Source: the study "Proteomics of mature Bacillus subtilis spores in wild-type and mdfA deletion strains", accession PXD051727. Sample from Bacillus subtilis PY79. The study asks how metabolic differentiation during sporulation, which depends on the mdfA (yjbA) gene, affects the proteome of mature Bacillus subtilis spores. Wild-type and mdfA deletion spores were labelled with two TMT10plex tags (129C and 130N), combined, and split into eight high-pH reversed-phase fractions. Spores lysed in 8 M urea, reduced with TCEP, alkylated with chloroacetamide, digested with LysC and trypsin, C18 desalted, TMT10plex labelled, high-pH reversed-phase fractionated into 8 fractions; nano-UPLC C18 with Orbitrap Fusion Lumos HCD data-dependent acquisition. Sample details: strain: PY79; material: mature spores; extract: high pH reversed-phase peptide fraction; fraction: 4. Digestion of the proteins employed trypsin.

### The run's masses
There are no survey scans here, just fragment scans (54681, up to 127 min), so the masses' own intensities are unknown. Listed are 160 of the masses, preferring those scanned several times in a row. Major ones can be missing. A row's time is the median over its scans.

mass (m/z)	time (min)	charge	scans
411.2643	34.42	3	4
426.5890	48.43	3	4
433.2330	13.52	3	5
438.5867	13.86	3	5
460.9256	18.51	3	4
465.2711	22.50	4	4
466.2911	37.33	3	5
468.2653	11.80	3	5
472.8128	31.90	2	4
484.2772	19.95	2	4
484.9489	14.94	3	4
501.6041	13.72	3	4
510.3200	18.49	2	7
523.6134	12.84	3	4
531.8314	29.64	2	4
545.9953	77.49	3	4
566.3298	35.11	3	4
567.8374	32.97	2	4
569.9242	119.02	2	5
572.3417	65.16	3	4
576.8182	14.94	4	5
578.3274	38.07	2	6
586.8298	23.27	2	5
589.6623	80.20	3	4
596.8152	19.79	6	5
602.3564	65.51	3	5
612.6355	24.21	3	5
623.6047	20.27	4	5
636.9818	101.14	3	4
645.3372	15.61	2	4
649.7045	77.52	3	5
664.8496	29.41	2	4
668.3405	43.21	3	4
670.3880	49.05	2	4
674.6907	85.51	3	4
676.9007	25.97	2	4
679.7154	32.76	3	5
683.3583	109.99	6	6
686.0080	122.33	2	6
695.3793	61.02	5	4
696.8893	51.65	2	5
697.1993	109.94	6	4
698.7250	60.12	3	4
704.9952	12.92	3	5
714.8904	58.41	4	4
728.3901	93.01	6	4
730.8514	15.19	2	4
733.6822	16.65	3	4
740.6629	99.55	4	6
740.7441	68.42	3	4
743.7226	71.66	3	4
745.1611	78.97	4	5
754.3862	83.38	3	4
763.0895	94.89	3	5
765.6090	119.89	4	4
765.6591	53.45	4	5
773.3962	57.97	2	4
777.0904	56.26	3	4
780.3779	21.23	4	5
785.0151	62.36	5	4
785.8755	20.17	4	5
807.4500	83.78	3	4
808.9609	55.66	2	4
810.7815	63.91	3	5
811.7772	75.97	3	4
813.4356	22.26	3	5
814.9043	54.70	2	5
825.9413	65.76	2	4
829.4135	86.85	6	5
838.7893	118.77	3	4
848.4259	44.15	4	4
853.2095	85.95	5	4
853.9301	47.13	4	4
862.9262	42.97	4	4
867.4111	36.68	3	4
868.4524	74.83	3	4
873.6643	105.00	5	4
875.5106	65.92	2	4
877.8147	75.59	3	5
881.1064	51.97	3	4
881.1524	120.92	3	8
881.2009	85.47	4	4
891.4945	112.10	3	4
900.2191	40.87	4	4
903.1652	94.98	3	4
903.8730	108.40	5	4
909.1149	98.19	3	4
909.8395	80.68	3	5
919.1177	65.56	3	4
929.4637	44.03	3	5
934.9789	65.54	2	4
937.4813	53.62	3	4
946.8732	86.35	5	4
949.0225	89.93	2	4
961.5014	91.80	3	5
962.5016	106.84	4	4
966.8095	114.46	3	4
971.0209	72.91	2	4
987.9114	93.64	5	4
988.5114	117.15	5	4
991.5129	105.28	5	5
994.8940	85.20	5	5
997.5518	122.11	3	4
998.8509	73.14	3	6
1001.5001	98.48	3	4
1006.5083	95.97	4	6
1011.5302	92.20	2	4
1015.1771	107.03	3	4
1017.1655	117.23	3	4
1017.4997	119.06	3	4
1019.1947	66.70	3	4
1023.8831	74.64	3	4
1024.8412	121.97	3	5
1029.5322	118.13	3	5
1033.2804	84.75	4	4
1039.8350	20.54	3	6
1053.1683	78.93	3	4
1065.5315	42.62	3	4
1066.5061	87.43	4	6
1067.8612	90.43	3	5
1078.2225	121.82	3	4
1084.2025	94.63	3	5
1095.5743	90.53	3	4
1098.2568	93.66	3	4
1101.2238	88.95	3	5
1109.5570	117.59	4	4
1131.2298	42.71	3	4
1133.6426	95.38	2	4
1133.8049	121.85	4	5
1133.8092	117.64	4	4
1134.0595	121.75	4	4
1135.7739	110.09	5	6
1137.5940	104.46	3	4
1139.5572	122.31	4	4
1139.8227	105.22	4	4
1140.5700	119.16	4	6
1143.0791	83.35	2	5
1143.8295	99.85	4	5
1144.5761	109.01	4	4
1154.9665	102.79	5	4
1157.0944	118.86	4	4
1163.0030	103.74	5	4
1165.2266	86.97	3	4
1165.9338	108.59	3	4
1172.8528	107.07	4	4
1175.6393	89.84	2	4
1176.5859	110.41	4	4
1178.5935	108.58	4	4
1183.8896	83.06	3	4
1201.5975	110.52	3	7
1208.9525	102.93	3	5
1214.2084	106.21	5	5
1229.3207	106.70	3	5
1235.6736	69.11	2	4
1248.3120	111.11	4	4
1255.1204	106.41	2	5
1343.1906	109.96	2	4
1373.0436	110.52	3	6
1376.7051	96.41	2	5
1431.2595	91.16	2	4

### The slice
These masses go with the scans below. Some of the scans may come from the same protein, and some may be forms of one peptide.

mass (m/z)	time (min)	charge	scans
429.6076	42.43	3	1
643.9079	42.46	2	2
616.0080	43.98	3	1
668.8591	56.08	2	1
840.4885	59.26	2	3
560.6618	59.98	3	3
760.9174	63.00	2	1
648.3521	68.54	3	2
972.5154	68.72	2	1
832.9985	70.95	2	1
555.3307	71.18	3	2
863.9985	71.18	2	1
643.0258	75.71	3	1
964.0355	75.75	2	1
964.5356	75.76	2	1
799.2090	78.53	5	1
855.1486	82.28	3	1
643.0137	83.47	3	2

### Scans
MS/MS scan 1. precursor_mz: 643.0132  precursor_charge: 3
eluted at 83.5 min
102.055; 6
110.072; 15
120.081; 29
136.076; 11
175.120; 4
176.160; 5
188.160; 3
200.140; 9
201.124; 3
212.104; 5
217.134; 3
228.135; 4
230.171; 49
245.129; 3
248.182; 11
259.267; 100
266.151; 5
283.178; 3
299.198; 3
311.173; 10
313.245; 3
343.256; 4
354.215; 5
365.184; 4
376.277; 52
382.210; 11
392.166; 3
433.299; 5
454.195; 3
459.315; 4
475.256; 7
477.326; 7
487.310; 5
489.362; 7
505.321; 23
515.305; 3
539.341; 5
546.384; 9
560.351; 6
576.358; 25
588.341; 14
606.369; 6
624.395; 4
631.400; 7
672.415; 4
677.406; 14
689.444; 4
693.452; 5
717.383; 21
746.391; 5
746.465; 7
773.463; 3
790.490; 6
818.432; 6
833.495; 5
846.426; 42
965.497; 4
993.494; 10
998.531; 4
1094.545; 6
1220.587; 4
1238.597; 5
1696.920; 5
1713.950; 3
Peak identities: 102.055 imm E, 120.081 imm F, 200.140 NI-CO internal, 228.135 NI internal, 230.171 intact tag, 376.277 y1, 475.256 b2, 487.310 y2-H2O, 505.321 y2, 560.351 a3, 576.358 y3, 588.341 b3, 672.415 y4-NH3, 689.444 y4, 717.383 b4, 746.465 y5, 818.432 a5, 833.495 y6, 846.426 b5, 965.497 a6, 993.494 b6, 1094.545 b7, 1220.587 b9-H2O, 1238.597 b9
Leading candidate: [+229.1629]-MNIEEFTSGLAEK[+229.1629] - confident, 99%
From: Ribosomal RNA small subunit methyltransferase G (rsmG, P25813)

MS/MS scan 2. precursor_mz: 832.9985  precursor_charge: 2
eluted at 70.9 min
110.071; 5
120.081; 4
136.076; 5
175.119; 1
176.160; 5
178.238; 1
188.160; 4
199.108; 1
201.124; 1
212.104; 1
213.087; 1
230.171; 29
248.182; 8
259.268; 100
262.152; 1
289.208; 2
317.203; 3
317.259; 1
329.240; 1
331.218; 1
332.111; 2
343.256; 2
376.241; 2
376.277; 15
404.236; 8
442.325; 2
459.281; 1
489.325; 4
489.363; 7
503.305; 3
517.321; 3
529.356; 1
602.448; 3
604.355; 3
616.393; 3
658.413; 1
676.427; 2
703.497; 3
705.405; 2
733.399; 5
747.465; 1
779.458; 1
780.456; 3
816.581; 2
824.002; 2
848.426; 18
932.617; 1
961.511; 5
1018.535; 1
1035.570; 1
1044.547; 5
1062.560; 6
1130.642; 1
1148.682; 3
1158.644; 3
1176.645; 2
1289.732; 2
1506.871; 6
Peak identities: 230.171 intact tag, 289.208 a1, 317.203 b1, 332.111 SED internal, 376.241 a2, 376.277 y1, 404.236 b2, 489.325 a3, 489.363 y2, 517.321 b3, 602.448 y3, 604.355 b4, 703.497 y4, 705.405 a5, 733.399 b5, 816.581 y5, 848.426 b6, 961.511 b7, 1044.547 b8-H2O, 1062.560 b8
Leading candidate: [+229.1629]-SSISEDLTIIK[+229.1629] picked at isotope +1 - confident, 99%
From: Purine biosynthesis transcriptional repressor PurR (purR, P37551)

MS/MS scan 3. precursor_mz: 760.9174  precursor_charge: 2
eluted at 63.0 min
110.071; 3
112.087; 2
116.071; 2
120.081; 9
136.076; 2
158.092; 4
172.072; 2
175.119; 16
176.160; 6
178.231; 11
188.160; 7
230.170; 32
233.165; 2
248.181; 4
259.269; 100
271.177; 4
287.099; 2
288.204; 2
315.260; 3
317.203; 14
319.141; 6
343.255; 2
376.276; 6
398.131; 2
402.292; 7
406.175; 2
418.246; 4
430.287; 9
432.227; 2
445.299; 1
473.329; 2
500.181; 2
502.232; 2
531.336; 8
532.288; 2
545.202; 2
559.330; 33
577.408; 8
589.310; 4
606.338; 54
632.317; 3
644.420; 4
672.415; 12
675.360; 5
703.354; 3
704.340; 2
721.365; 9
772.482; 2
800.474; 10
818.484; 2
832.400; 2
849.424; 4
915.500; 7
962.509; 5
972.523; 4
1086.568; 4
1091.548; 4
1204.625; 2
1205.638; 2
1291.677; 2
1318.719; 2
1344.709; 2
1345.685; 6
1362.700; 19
Peak identities: 112.087 imm R-NH3, 120.081 imm F, 158.092 y1-NH3, 172.072 GN internal, 175.119 y1, 230.170 intact tag, 271.177 y2-NH3, 287.099 N[+0.9840]GN internal, 288.204 y2, 317.203 b1, 319.141 GNF internal, 402.292 a2, 418.246 y3-NH3, 430.287 b2, 432.227 GNFL internal, 531.336 a3, 532.288 y4-NH3, 559.330 b3, 589.310 y5-NH3, 606.338 y5, 644.420 a4, 672.415 b4, 704.340 y6-NH3, 721.365 y6, 772.482 a5, 800.474 b5, 832.400 y7-NH3, 849.424 y7, 915.500 b6, 962.509 y8, 972.523 b7, 1086.568 b8, 1091.548 y9, 1204.625 y10, 1205.638 y10 isotope
Leading candidate: [+229.1629]-SIEIQN[+0.9840]GNFLR - confident, 99%
From: Purine biosynthesis transcriptional repressor PurR (purR, P37551)

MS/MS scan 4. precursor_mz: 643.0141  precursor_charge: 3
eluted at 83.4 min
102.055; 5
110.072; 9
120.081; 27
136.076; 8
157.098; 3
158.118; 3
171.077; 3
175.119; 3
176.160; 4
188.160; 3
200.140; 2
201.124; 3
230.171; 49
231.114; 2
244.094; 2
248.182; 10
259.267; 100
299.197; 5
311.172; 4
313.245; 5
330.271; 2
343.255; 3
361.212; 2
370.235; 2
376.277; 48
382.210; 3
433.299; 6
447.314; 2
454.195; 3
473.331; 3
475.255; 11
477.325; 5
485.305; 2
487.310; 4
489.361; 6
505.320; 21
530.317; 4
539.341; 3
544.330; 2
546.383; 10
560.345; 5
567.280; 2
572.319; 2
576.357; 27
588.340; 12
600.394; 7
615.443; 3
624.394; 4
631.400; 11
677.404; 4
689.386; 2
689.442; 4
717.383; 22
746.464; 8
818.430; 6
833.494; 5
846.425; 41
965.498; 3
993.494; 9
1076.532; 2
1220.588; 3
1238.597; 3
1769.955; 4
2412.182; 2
The same precursor as scan 1 and at about the same time. Shared peaks include scan 1's b6, b9, y1, y2, y3, y4, y5 and y6.
Peak identities: 102.055 imm E, 120.081 imm F, 230.171 intact tag, 361.212 b1, 376.277 y1, 475.255 b2, 487.310 y2-H2O, 505.320 y2, 560.345 a3, 576.357 y3, 588.340 b3, 689.386 a4, 689.442 y4, 717.383 b4, 746.464 y5, 818.430 a5, 833.494 y6, 846.425 b5, 965.498 a6, 993.494 b6, 1076.532 b7-H2O, 1220.588 b9-H2O, 1238.597 b9
Leading candidate: [+229.1629]-MNIEEFTSGLAEK[+229.1629] - confident, 99%
From: Ribosomal RNA small subunit methyltransferase G (rsmG, P25813)

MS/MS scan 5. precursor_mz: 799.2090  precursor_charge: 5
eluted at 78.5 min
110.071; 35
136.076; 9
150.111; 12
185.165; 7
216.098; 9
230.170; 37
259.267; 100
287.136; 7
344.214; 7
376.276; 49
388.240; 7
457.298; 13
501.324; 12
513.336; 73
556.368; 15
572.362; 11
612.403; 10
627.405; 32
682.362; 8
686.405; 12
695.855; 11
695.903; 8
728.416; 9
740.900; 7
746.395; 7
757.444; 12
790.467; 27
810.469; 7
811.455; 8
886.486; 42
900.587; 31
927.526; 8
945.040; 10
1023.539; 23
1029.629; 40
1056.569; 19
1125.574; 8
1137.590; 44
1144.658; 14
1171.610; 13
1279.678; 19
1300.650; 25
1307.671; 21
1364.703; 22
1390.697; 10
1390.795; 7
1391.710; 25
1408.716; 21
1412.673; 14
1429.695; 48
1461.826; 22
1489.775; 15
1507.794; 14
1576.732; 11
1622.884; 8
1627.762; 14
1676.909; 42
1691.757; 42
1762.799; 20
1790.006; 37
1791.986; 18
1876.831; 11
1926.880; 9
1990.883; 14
Peak identities: 110.071 imm H, 136.076 imm Y, 216.098 SQ internal, 230.170 intact tag, 287.136 SQA internal, 388.240 b2, 501.324 b3, 572.362 b4, 686.405 b5, 695.903 y10++, 757.444 b6, 886.486 b7, 900.587 y6, 945.040 y15++, 1023.539 b8, 1029.629 y7, 1137.590 b9, 1144.658 y8, 1300.650 b10, 1390.795 y10, 1412.673 b11-NH3, 1429.695 b11, 1461.826 y11, 1576.732 b12, 1627.762 b13-CH4SO, 1676.909 y13, 1691.757 b13, 1762.799 b14, 1790.006 y14, 1876.831 b15, 1926.880 b16-CH4SO, 1990.883 b16
Leading candidate: [+229.1629]-SAIANAEHNYEM[+15.9949]DANNLVISQAFVDEGPTLK[+229.1629]R - confident, 99%
From: Large ribosomal subunit protein uL22 (rplV, P42060)

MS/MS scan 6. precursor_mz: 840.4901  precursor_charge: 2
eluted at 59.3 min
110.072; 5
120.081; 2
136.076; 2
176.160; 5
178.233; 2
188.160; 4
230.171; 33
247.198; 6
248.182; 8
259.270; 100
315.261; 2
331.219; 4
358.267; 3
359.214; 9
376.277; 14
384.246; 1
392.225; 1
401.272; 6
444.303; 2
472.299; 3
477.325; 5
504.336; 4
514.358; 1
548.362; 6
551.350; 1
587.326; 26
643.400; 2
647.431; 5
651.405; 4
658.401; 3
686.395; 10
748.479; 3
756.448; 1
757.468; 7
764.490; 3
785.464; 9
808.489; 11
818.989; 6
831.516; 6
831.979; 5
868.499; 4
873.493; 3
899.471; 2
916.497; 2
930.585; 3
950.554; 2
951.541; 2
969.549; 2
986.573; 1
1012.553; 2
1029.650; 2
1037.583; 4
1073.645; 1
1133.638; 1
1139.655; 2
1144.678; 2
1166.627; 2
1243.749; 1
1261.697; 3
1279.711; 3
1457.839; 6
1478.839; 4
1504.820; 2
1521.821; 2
Peak identities: 230.171 intact tag, 331.219 a1, 358.267 y1-H2O, 359.214 b1, 376.277 y1, 444.303 a2, 472.299 b2, 477.325 y2, 548.362 y3, 587.326 b3, 647.431 y4, 658.401 a4, 686.395 b4, 748.479 y5, 757.468 a5, 785.464 b5, 808.489 p-CH4SO++, 831.516 y6-CH4SO, 831.979 p-NH3++, 868.499 b6-CH4SO, 930.585 y7-CH4SO, 969.549 b7-CH4SO, 1029.650 y8-CH4SO, 1139.655 b9-CH4SO, 1144.678 y9-CH4SO
Leading candidate: [+229.1629]-EIDVVM[+15.9949]TVATK[+229.1629] - confident, 99%
From: Purine biosynthesis transcriptional repressor PurR (purR, P37551)

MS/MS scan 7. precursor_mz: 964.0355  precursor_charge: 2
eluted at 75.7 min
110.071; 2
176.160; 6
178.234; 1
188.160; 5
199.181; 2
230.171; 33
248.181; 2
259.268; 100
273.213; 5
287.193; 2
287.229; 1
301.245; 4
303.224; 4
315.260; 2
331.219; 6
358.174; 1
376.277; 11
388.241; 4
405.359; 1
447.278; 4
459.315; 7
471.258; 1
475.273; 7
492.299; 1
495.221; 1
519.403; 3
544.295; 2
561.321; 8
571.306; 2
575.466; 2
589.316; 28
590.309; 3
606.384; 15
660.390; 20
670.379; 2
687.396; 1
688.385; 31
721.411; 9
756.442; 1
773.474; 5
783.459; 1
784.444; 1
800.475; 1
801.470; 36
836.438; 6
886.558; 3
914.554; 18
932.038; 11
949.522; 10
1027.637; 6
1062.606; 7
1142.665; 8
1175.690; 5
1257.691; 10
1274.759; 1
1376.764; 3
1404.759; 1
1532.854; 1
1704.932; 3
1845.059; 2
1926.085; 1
Peak identities: 230.171 intact tag, 303.224 a1, 331.219 b1, 358.174 GSNV internal, 376.277 y1, 388.241 b2, 447.278 a3, 459.315 y2-CH4SO, 475.273 b3, 561.321 a4, 571.306 b4-H2O, 589.316 b4, 606.384 y3-CH4SO, 660.390 a5, 670.379 y3, 688.385 b5, 721.411 y4-CH4SO, 773.474 a6, 783.459 b6-H2O, 784.444 b6-NH3, 801.470 b6, 836.438 y5-CH4SO, 886.558 a7, 914.554 b7, 932.038 p-CH4SO++, 949.522 y6-CH4SO, 1027.637 b8, 1062.606 y7-CH4SO, 1142.665 b9, 1175.690 y8-CH4SO, 1257.691 b10, 1274.759 y9-CH4SO, 1376.764 a11, 1404.759 b11, 1532.854 y12-CH4SO
Leading candidate: [+229.1629]-TGSNVLIIDDFM[+15.9949]K[+229.1629] - confident, 99%
From: Purine biosynthesis transcriptional repressor PurR (purR, P37551)

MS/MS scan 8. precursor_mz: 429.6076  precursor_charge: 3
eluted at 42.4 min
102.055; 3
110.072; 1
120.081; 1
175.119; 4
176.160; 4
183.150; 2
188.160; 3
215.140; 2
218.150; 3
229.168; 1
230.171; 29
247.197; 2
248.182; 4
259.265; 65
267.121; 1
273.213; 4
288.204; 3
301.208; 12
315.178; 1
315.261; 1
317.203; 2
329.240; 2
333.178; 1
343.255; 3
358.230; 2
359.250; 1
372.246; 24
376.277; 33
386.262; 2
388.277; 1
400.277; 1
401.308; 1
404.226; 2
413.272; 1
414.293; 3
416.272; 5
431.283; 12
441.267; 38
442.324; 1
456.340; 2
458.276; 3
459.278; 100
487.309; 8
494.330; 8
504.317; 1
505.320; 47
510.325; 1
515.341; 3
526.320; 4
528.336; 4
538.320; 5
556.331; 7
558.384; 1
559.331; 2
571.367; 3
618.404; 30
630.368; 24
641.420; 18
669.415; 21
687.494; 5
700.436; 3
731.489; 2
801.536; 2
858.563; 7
Peak identities: 102.055 imm E, 230.171 intact tag, 273.213 a1, 301.208 b1, 359.250 y1-NH3, 372.246 b2, 376.277 y1, 431.283 a3, 441.267 b3-H2O, 459.278 b3, 487.309 y2-H2O, 505.320 y2, 528.336 a4, 538.320 b4-H2O, 556.331 b4, 618.404 y3, 641.420 a5, 669.415 b5, 731.489 y4
Leading candidate: [+229.1629]-AASPIIEK[+229.1629] - confident, 99%
From: Large ribosomal subunit protein uL22 (rplV, P42060)

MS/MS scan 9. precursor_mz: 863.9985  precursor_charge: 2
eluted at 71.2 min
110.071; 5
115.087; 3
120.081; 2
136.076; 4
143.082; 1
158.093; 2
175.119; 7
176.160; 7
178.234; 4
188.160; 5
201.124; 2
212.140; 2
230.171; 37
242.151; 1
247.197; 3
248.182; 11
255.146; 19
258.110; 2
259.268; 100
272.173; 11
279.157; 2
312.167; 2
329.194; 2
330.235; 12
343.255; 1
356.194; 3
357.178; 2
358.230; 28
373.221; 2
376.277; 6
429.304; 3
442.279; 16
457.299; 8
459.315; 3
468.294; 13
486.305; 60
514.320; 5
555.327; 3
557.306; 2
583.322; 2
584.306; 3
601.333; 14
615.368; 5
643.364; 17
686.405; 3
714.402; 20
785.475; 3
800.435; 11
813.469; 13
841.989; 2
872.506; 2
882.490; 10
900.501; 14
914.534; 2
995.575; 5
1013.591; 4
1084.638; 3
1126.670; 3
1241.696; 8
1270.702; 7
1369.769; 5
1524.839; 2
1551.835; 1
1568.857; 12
Peak identities: 158.093 y1-NH3, 175.119 y1, 201.124 SI internal, 230.171 intact tag, 255.146 y2-NH3, 258.110 GEA internal, 272.173 y2, 330.235 a1, 356.194 y3-NH3, 357.178 VGEA internal, 358.230 b1, 373.221 y3, 429.304 a2, 457.299 b2, 468.294 y4-H2O, 486.305 y4, 514.320 b3, 583.322 y5-H2O, 584.306 y5-NH3, 601.333 y5, 615.368 a4, 643.364 b4, 686.405 a5, 714.402 b5, 785.475 a6, 813.469 b6, 872.506 a7, 882.490 b7-H2O, 900.501 b7, 914.534 y8, 995.575 b8-H2O, 1013.591 b8, 1084.638 y10, 1126.670 b9, 1241.696 b10, 1270.702 y12, 1369.769 y13
Leading candidate: [+229.1629]-QVGEAVSILN[+0.9840]LTPR - confident, 99%
From: Large ribosomal subunit protein uL22 (rplV, P42060)

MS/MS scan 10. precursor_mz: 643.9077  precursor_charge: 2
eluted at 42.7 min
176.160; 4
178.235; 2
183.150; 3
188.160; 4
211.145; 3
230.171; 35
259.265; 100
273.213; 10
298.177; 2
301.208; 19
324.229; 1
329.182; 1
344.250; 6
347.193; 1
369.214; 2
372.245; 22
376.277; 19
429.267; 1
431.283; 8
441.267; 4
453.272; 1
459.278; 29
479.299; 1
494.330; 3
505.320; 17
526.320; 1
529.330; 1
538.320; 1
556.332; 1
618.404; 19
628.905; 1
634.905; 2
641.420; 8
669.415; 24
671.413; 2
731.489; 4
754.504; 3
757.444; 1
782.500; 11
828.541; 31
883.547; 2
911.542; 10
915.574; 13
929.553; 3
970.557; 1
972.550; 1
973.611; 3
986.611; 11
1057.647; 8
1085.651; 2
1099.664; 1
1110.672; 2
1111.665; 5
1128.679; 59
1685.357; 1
Same neutral mass as scan 8, in a different charge state and at about the same time. The peaks in common include scan 8's b2, b3, b4, b5, y1, y2, y3 and y4.
Peak identities: 183.150 PI-CO internal, 211.145 PI internal, 230.171 intact tag, 273.213 a1, 298.177 SPI internal, 301.208 b1, 324.229 PII internal, 344.250 a2, 369.214 ASPI internal, 372.245 b2, 376.277 y1, 431.283 a3, 441.267 b3-H2O, 453.272 PIIE internal, 459.278 b3, 505.320 y2, 538.320 b4-H2O, 556.332 b4, 618.404 y3, 634.905 p-H2O++, 641.420 a5, 669.415 b5, 731.489 y4, 754.504 a6, 782.500 b6, 828.541 y5, 883.547 a7, 911.542 b7, 915.574 y6, 986.611 y7
Leading candidate: [+229.1629]-AASPIIEK[+229.1629] - confident, 99%
From: Large ribosomal subunit protein uL22 (rplV, P42060)

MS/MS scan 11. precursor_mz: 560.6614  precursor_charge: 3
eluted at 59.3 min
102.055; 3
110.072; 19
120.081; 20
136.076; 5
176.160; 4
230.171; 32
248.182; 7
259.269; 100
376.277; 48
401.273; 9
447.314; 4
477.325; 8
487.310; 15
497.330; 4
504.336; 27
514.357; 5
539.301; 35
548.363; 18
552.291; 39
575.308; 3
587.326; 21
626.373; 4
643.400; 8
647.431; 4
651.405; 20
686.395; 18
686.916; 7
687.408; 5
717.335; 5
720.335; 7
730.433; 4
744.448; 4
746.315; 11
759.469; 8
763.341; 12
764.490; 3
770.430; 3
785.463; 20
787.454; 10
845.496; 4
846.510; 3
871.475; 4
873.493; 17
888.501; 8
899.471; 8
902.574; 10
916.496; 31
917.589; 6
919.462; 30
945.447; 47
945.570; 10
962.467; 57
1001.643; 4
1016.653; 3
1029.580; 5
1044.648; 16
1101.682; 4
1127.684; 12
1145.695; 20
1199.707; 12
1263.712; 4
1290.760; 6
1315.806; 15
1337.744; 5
The same neutral mass as scan 6, at another charge and at about the same time. Shared peaks include scan 6's b3, b4, b5, y1, y2, y3 and y4.
Peak identities: 102.055 imm E, 230.171 intact tag, 376.277 y1, 477.325 y2, 548.363 y3, 587.326 b3, 647.431 y4, 686.395 b4, 785.463 b5
Leading candidate: [+229.1629]-EIDVVM[+15.9949]TVATK[+229.1629] - fairly confident, 90%
From: Purine biosynthesis transcriptional repressor PurR (purR, P37551)

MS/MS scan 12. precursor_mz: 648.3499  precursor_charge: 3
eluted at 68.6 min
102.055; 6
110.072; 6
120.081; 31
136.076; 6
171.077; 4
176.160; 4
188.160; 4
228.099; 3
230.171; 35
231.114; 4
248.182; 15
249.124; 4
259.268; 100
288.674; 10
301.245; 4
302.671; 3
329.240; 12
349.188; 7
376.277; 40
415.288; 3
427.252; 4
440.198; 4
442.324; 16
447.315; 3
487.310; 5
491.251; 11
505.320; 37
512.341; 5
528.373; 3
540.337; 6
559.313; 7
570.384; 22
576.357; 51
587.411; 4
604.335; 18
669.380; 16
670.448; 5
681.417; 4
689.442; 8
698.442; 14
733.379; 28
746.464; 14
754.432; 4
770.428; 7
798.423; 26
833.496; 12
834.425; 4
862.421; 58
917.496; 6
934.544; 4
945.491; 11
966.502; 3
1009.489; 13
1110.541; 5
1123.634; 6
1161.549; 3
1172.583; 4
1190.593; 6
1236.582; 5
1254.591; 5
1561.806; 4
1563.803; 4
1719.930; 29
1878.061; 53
Relative to scan 4, the neutral mass is about 16.01 Da heavier. Recurring here: scan 4's y1, y2, y3, y4, y5 and y6. Moved by the same mass: scan 4's b2 to 491.251, b3 to 604.335, b4 to 733.379, b5 to 862.421, b6 to 1009.489.
Peak identities: 102.055 imm E, 120.081 imm F, 230.171 intact tag, 231.114 FT-H2O internal, 249.124 FT internal, 376.277 y1, 427.252 b2-CH4SO, 487.310 y2-H2O, 491.251 b2, 505.320 y2, 540.337 b3-CH4SO, 576.357 y3, 604.335 b3, 669.380 b4-CH4SO, 689.442 y4, 733.379 b4, 746.464 y5, 798.423 b5-CH4SO, 833.496 y6, 834.425 a5, 862.421 b5, 934.544 y7, 945.491 b6-CH4SO, 1009.489 b6, 1110.541 b7, 1190.593 b9-CH4SO, 1236.582 b9-H2O, 1254.591 b9
Leading candidate: [+229.1629]-M[+15.9949]NIEEFTSGLAEK[+229.1629] - fairly confident, 90%
From: Ribosomal RNA small subunit methyltransferase G (rsmG, P25813)

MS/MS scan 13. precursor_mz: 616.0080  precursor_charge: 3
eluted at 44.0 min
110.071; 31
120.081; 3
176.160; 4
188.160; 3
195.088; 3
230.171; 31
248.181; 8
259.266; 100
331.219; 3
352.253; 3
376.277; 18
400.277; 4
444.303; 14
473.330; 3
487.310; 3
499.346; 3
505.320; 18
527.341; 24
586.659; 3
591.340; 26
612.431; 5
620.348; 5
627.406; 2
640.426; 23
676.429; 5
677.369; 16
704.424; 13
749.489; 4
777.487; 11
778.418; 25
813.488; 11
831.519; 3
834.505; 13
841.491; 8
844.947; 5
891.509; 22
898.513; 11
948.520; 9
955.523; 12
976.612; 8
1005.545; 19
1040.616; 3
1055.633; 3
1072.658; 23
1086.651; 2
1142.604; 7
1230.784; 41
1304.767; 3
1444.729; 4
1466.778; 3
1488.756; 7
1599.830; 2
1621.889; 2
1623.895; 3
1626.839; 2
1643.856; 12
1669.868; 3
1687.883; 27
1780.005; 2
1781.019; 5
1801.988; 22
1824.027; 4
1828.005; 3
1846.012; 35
Peak identities: 110.071 imm H, 230.171 intact tag, 331.219 b1, 376.277 y1, 444.303 b2, 487.310 y2-H2O, 505.320 y2, 527.341 b3-CH4SO, 591.340 b3, 620.348 y3, 640.426 b4-CH4SO, 676.429 a4, 677.369 y4, 704.424 b4, 777.487 b5-CH4SO, 778.418 y5, 813.488 a5, 834.505 b6-CH4SO, 841.491 b5, 891.509 y6, 898.513 b6, 948.520 y7, 955.523 b7, 1005.545 y8, 1142.604 y9, 1846.012 p
Leading candidate: [+229.1629]-TLM[+15.9949]IHGGITGDEK[+229.1629] - confident, 99%
From: Cystathionine gamma-lyase (mccB, O05394)

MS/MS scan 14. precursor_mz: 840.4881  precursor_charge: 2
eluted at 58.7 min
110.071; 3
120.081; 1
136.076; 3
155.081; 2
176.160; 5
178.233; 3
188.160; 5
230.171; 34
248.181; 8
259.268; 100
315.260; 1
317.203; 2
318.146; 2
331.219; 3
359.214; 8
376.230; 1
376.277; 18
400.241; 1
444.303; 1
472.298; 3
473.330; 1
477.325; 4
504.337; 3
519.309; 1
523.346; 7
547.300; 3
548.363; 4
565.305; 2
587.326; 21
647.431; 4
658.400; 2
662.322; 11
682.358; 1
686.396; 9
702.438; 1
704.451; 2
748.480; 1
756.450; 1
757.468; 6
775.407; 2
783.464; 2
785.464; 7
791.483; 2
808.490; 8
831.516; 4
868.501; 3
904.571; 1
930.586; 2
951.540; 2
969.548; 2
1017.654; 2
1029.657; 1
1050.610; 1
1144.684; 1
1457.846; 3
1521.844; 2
The same neutral mass as scan 11, in a different charge state. The peaks in common include that scan's b3, b4, b5, y1, y2, y3 and y4.
Peak identities: 230.171 intact tag, 331.219 a1, 359.214 b1, 376.277 y1, 444.303 a2, 472.298 b2, 477.325 y2, 548.363 y3, 587.326 b3, 647.431 y4, 658.400 a4, 686.396 b4, 748.480 y5, 757.468 a5, 785.464 b5, 808.490 p-CH4SO++, 831.516 y6-CH4SO, 868.501 b6-CH4SO, 930.586 y7-CH4SO, 969.548 b7-CH4SO, 1029.657 y8-CH4SO, 1144.684 y9-CH4SO
Leading candidate: [+229.1629]-EIDVVM[+15.9949]TVATK[+229.1629] - confident, 99%
From: Purine biosynthesis transcriptional repressor PurR (purR, P37551)

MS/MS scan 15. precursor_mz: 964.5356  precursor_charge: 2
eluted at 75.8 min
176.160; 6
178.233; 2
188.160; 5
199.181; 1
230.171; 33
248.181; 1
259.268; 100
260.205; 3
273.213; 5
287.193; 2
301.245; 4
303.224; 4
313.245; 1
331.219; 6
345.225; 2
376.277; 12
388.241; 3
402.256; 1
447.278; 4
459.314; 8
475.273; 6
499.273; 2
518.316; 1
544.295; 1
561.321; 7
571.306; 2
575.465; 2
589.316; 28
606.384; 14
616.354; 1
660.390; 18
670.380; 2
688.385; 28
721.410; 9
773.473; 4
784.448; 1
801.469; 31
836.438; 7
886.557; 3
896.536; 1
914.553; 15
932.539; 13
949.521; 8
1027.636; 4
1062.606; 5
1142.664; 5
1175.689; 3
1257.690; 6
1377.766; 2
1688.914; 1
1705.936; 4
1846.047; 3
Peak identities: 230.171 intact tag, 303.224 a1, 331.219 b1, 376.277 y1, 388.241 b2, 447.278 a3, 459.314 y2-CH4SO, 475.273 b3, 561.321 a4, 571.306 b4-H2O, 589.316 b4, 606.384 y3-CH4SO, 660.390 a5, 670.380 y3, 688.385 b5, 721.410 y4-CH4SO, 773.473 a6, 784.448 b6-NH3, 801.469 b6, 836.438 y5-CH4SO, 886.557 a7, 896.536 b7-H2O, 914.553 b7, 949.521 y6-CH4SO, 1027.636 b8, 1062.606 y7-CH4SO, 1142.664 b9, 1175.689 y8-CH4SO, 1257.690 b10
Leading candidate: [+229.1629]-TGSNVLIIDDFM[+15.9949]K[+229.1629] picked at isotope +1 - confident, 99%
From: Purine biosynthesis transcriptional repressor PurR (purR, P37551)

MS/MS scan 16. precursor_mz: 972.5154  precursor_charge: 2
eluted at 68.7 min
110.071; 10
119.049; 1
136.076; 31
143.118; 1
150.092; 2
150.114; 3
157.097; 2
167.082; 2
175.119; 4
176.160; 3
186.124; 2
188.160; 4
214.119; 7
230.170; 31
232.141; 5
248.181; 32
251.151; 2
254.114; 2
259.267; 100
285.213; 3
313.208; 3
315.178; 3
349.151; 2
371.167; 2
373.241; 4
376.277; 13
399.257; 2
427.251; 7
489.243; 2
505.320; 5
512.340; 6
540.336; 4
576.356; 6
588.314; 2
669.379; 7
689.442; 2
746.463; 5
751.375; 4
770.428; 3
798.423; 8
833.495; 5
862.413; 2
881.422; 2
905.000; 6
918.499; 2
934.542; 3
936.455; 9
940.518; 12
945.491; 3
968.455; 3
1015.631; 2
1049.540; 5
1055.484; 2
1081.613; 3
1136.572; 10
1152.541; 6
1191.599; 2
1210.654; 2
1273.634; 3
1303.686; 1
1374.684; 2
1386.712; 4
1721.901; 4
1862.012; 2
Peak identities: 230.170 intact tag, 376.277 y1, 427.251 b2-CH4SO, 505.320 y2, 540.336 b3-CH4SO, 576.356 y3, 669.379 b4-CH4SO, 689.442 y4, 746.463 y5, 798.423 b5-CH4SO, 833.495 y6, 862.413 b5, 934.542 y7, 945.491 b6-CH4SO, 1081.613 y8, 1210.654 y9
Leading candidate: [+229.1629]-M[+15.9949]NIEEFTSGLAEK[+229.1629] picked at isotope +1 - fairly confident, 90%
From: Ribosomal RNA small subunit methyltransferase G (rsmG, P25813)

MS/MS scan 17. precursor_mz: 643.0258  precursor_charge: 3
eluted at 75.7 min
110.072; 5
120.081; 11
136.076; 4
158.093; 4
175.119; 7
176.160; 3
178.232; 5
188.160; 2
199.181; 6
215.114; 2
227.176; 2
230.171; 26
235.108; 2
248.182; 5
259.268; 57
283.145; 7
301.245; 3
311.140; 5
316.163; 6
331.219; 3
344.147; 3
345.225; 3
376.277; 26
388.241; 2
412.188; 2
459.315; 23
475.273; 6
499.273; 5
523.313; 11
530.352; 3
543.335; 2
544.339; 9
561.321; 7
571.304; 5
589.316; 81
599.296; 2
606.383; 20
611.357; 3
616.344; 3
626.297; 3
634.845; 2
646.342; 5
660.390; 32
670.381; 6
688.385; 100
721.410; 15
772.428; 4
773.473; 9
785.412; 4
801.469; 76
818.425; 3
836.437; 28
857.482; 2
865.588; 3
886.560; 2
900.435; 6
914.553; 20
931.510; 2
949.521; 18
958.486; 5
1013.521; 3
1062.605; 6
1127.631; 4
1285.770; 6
Same neutral mass as scan 7, in a different charge state and at about the same time. Shared peaks include scan 7's b2, b3, b4, b5, b6, b7, y1 and y3.
Peak identities: 120.081 imm F, 199.181 LI-CO internal, 227.176 LI internal, 230.171 intact tag, 331.219 b1, 344.147 IDD internal, 376.277 y1, 388.241 b2, 459.315 y2-CH4SO, 475.273 b3, 523.313 y2, 561.321 a4, 571.304 b4-H2O, 589.316 b4, 606.383 y3-CH4SO, 660.390 a5, 670.381 y3, 688.385 b5, 721.410 y4-CH4SO, 773.473 a6, 785.412 y4, 801.469 b6, 836.437 y5-CH4SO, 886.560 a7, 900.435 y5, 914.553 b7, 949.521 y6-CH4SO, 1013.521 y6, 1062.605 y7-CH4SO
Leading candidate: [+229.1629]-TGSNVLIIDDFM[+15.9949]K[+229.1629] - confident, 99%
From: Purine biosynthesis transcriptional repressor PurR (purR, P37551)

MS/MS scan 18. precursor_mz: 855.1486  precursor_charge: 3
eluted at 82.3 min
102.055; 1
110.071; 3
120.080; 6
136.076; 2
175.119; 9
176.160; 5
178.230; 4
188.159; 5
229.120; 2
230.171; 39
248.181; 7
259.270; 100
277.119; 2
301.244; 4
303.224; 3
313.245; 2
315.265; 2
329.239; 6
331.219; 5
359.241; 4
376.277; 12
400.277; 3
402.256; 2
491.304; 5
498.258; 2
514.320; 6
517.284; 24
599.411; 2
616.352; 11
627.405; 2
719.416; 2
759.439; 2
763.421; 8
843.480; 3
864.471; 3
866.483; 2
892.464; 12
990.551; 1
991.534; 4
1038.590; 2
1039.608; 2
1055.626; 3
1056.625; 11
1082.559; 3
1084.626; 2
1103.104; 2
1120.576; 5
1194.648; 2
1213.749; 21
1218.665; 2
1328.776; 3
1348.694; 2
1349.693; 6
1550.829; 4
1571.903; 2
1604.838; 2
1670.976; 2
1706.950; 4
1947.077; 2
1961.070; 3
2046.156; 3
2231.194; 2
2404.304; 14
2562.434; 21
Peak identities: 102.055 imm E, 120.080 imm F, 175.119 y1, 230.171 intact tag, 303.224 a1, 331.219 b1, 359.241 y3, 402.256 b2, 498.258 PSALE internal, 517.284 b3, 616.352 b4, 759.439 y7, 763.421 b5, 864.471 a6, 892.464 b6, 991.534 b7, 1120.576 b8, 1213.749 y9, 1328.776 y10, 1348.694 b10, 1349.693 b10 isotope, 1961.070 b14
Leading candidate: [+229.1629]-TADVFEVEIDK[+229.1629]PSALEIAR picked at isotope +2 - confident, 99%
From: Holliday junction branch migration complex subunit RuvB (ruvB, O32055)

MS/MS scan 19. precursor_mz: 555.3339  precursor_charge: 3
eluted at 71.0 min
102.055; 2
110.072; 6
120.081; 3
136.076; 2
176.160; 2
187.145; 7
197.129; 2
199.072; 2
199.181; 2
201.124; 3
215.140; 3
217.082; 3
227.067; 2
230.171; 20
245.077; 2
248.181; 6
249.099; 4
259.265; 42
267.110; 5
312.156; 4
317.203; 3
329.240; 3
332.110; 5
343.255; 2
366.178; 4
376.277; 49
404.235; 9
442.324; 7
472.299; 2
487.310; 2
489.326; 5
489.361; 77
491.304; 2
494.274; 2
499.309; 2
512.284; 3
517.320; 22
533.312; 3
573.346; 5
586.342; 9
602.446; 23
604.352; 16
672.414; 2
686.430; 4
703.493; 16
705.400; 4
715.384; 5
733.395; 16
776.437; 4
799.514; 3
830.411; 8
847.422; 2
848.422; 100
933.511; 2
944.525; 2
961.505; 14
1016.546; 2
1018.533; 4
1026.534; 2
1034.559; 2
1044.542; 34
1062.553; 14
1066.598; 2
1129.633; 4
Peak identities: 102.055 imm E, 187.145 LT-CO internal, 197.129 LT-H2O internal, 199.072 SE-H2O internal, 201.124 SI internal, 215.140 LT internal, 217.082 SE internal, 227.067 ED-H2O internal, 230.171 intact tag, 245.077 ED internal, 317.203 b1, 332.110 SED internal, 376.277 y1, 404.235 b2, 489.326 a3, 489.361 y2, 499.309 b3-H2O, 517.320 b3, 586.342 b4-H2O, 602.446 y3, 604.352 b4, 703.493 y4, 705.400 a5, 715.384 b5-H2O, 733.395 b5, 830.411 b6-H2O, 848.422 b6, 933.511 a7, 961.505 b7, 1034.559 a8, 1044.542 b8-H2O, 1062.553 b8
Leading candidate: [+229.1629]-SSISEDLTIIK[+229.1629] - confident, 99%
From: Purine biosynthesis transcriptional repressor PurR (purR, P37551)

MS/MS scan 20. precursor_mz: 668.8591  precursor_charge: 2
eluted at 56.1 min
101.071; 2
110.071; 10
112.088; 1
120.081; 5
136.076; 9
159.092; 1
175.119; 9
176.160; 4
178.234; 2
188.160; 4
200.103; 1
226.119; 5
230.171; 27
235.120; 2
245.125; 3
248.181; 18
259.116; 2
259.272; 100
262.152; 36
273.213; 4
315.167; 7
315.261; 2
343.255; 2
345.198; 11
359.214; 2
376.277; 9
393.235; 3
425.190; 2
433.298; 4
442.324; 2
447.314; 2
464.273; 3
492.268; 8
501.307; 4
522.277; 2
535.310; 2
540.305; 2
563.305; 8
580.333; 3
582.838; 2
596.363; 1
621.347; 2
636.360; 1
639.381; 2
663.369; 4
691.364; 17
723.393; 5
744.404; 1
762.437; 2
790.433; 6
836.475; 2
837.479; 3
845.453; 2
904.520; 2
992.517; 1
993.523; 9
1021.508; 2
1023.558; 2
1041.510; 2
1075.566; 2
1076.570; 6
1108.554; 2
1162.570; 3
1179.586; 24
Peak identities: 101.071 imm Q, 112.088 imm R-NH3, 120.081 imm F, 175.119 y1, 230.171 intact tag, 245.125 y2-NH3, 262.152 y2, 315.167 y6-NH3++, 345.198 b1, 464.273 a2, 492.268 b2, 535.310 a3, 563.305 b3, 663.369 a4, 691.364 b4, 762.437 a5, 790.433 b5, 845.453 y8, 992.517 y9, 1075.566 b8
Leading candidate: [+229.1629]-DFAQVLGDSR - confident, 99%
From: Holliday junction branch migration complex subunit RuvB (ruvB, O32055)

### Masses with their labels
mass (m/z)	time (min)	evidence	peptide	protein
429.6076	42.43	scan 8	[+229.1629]-AASPIIEK[+229.1629]	rplV
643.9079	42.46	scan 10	[+229.1629]-AASPIIEK[+229.1629]	rplV
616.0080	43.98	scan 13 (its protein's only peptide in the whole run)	[+229.1629]-TLM[+15.9949]IHGGITGDEK[+229.1629]	mccB (rests on one peptide)
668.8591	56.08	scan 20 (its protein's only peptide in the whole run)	[+229.1629]-DFAQVLGDSR	ruvB (rests on one peptide)
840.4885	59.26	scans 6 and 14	[+229.1629]-EIDVVM[+15.9949]TVATK[+229.1629]	purR
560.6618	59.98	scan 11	[+229.1629]-EIDVVM[+15.9949]TVATK[+229.1629]	purR
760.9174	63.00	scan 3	[+229.1629]-SIEIQN[+0.9840]GNFLR	purR
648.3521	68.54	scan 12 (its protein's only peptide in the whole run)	[+229.1629]-M[+15.9949]NIEEFTSGLAEK[+229.1629]	rsmG (rests on one peptide)
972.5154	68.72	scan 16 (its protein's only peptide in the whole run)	[+229.1629]-M[+15.9949]NIEEFTSGLAEK[+229.1629] picked at isotope +1	rsmG (rests on one peptide)
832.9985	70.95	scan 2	[+229.1629]-SSISEDLTIIK[+229.1629] picked at isotope +1	purR
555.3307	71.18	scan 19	[+229.1629]-SSISEDLTIIK[+229.1629]	purR
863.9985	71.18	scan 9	[+229.1629]-QVGEAVSILN[+0.9840]LTPR	rplV
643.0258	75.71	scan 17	[+229.1629]-TGSNVLIIDDFM[+15.9949]K[+229.1629]	purR
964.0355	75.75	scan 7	[+229.1629]-TGSNVLIIDDFM[+15.9949]K[+229.1629]	purR
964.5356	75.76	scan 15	[+229.1629]-TGSNVLIIDDFM[+15.9949]K[+229.1629] picked at isotope +1	purR
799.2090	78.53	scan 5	[+229.1629]-SAIANAEHNYEM[+15.9949]DANNLVISQAFVDEGPTLK[+229.1629]R	rplV
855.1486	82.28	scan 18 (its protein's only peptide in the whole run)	[+229.1629]-TADVFEVEIDK[+229.1629]PSALEIAR picked at isotope +2	ruvB (rests on one peptide)
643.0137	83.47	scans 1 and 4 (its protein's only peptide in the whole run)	[+229.1629]-MNIEEFTSGLAEK[+229.1629]	rsmG (rests on one peptide)

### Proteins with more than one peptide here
- Scans 2, 3, 6, 7, 11, 14, 15, 17 and 19: 4 peptides of Purine biosynthesis transcriptional repressor PurR (purR, P37551). These scans cover residues 38-48, 130-140, 195-207 and 261-271 of its 285 residues.
- Scans 5, 8, 9 and 10: 3 peptides of Large ribosomal subunit protein uL22 (rplV, P42060). These scans cover residues 28-49 and 53-84 of its 113 residues.
- Scans 18 and 20: 2 peptides of Holliday junction branch migration complex subunit RuvB (ruvB, O32055). These scans cover residues 194-212 and 230-239 of its 334 residues.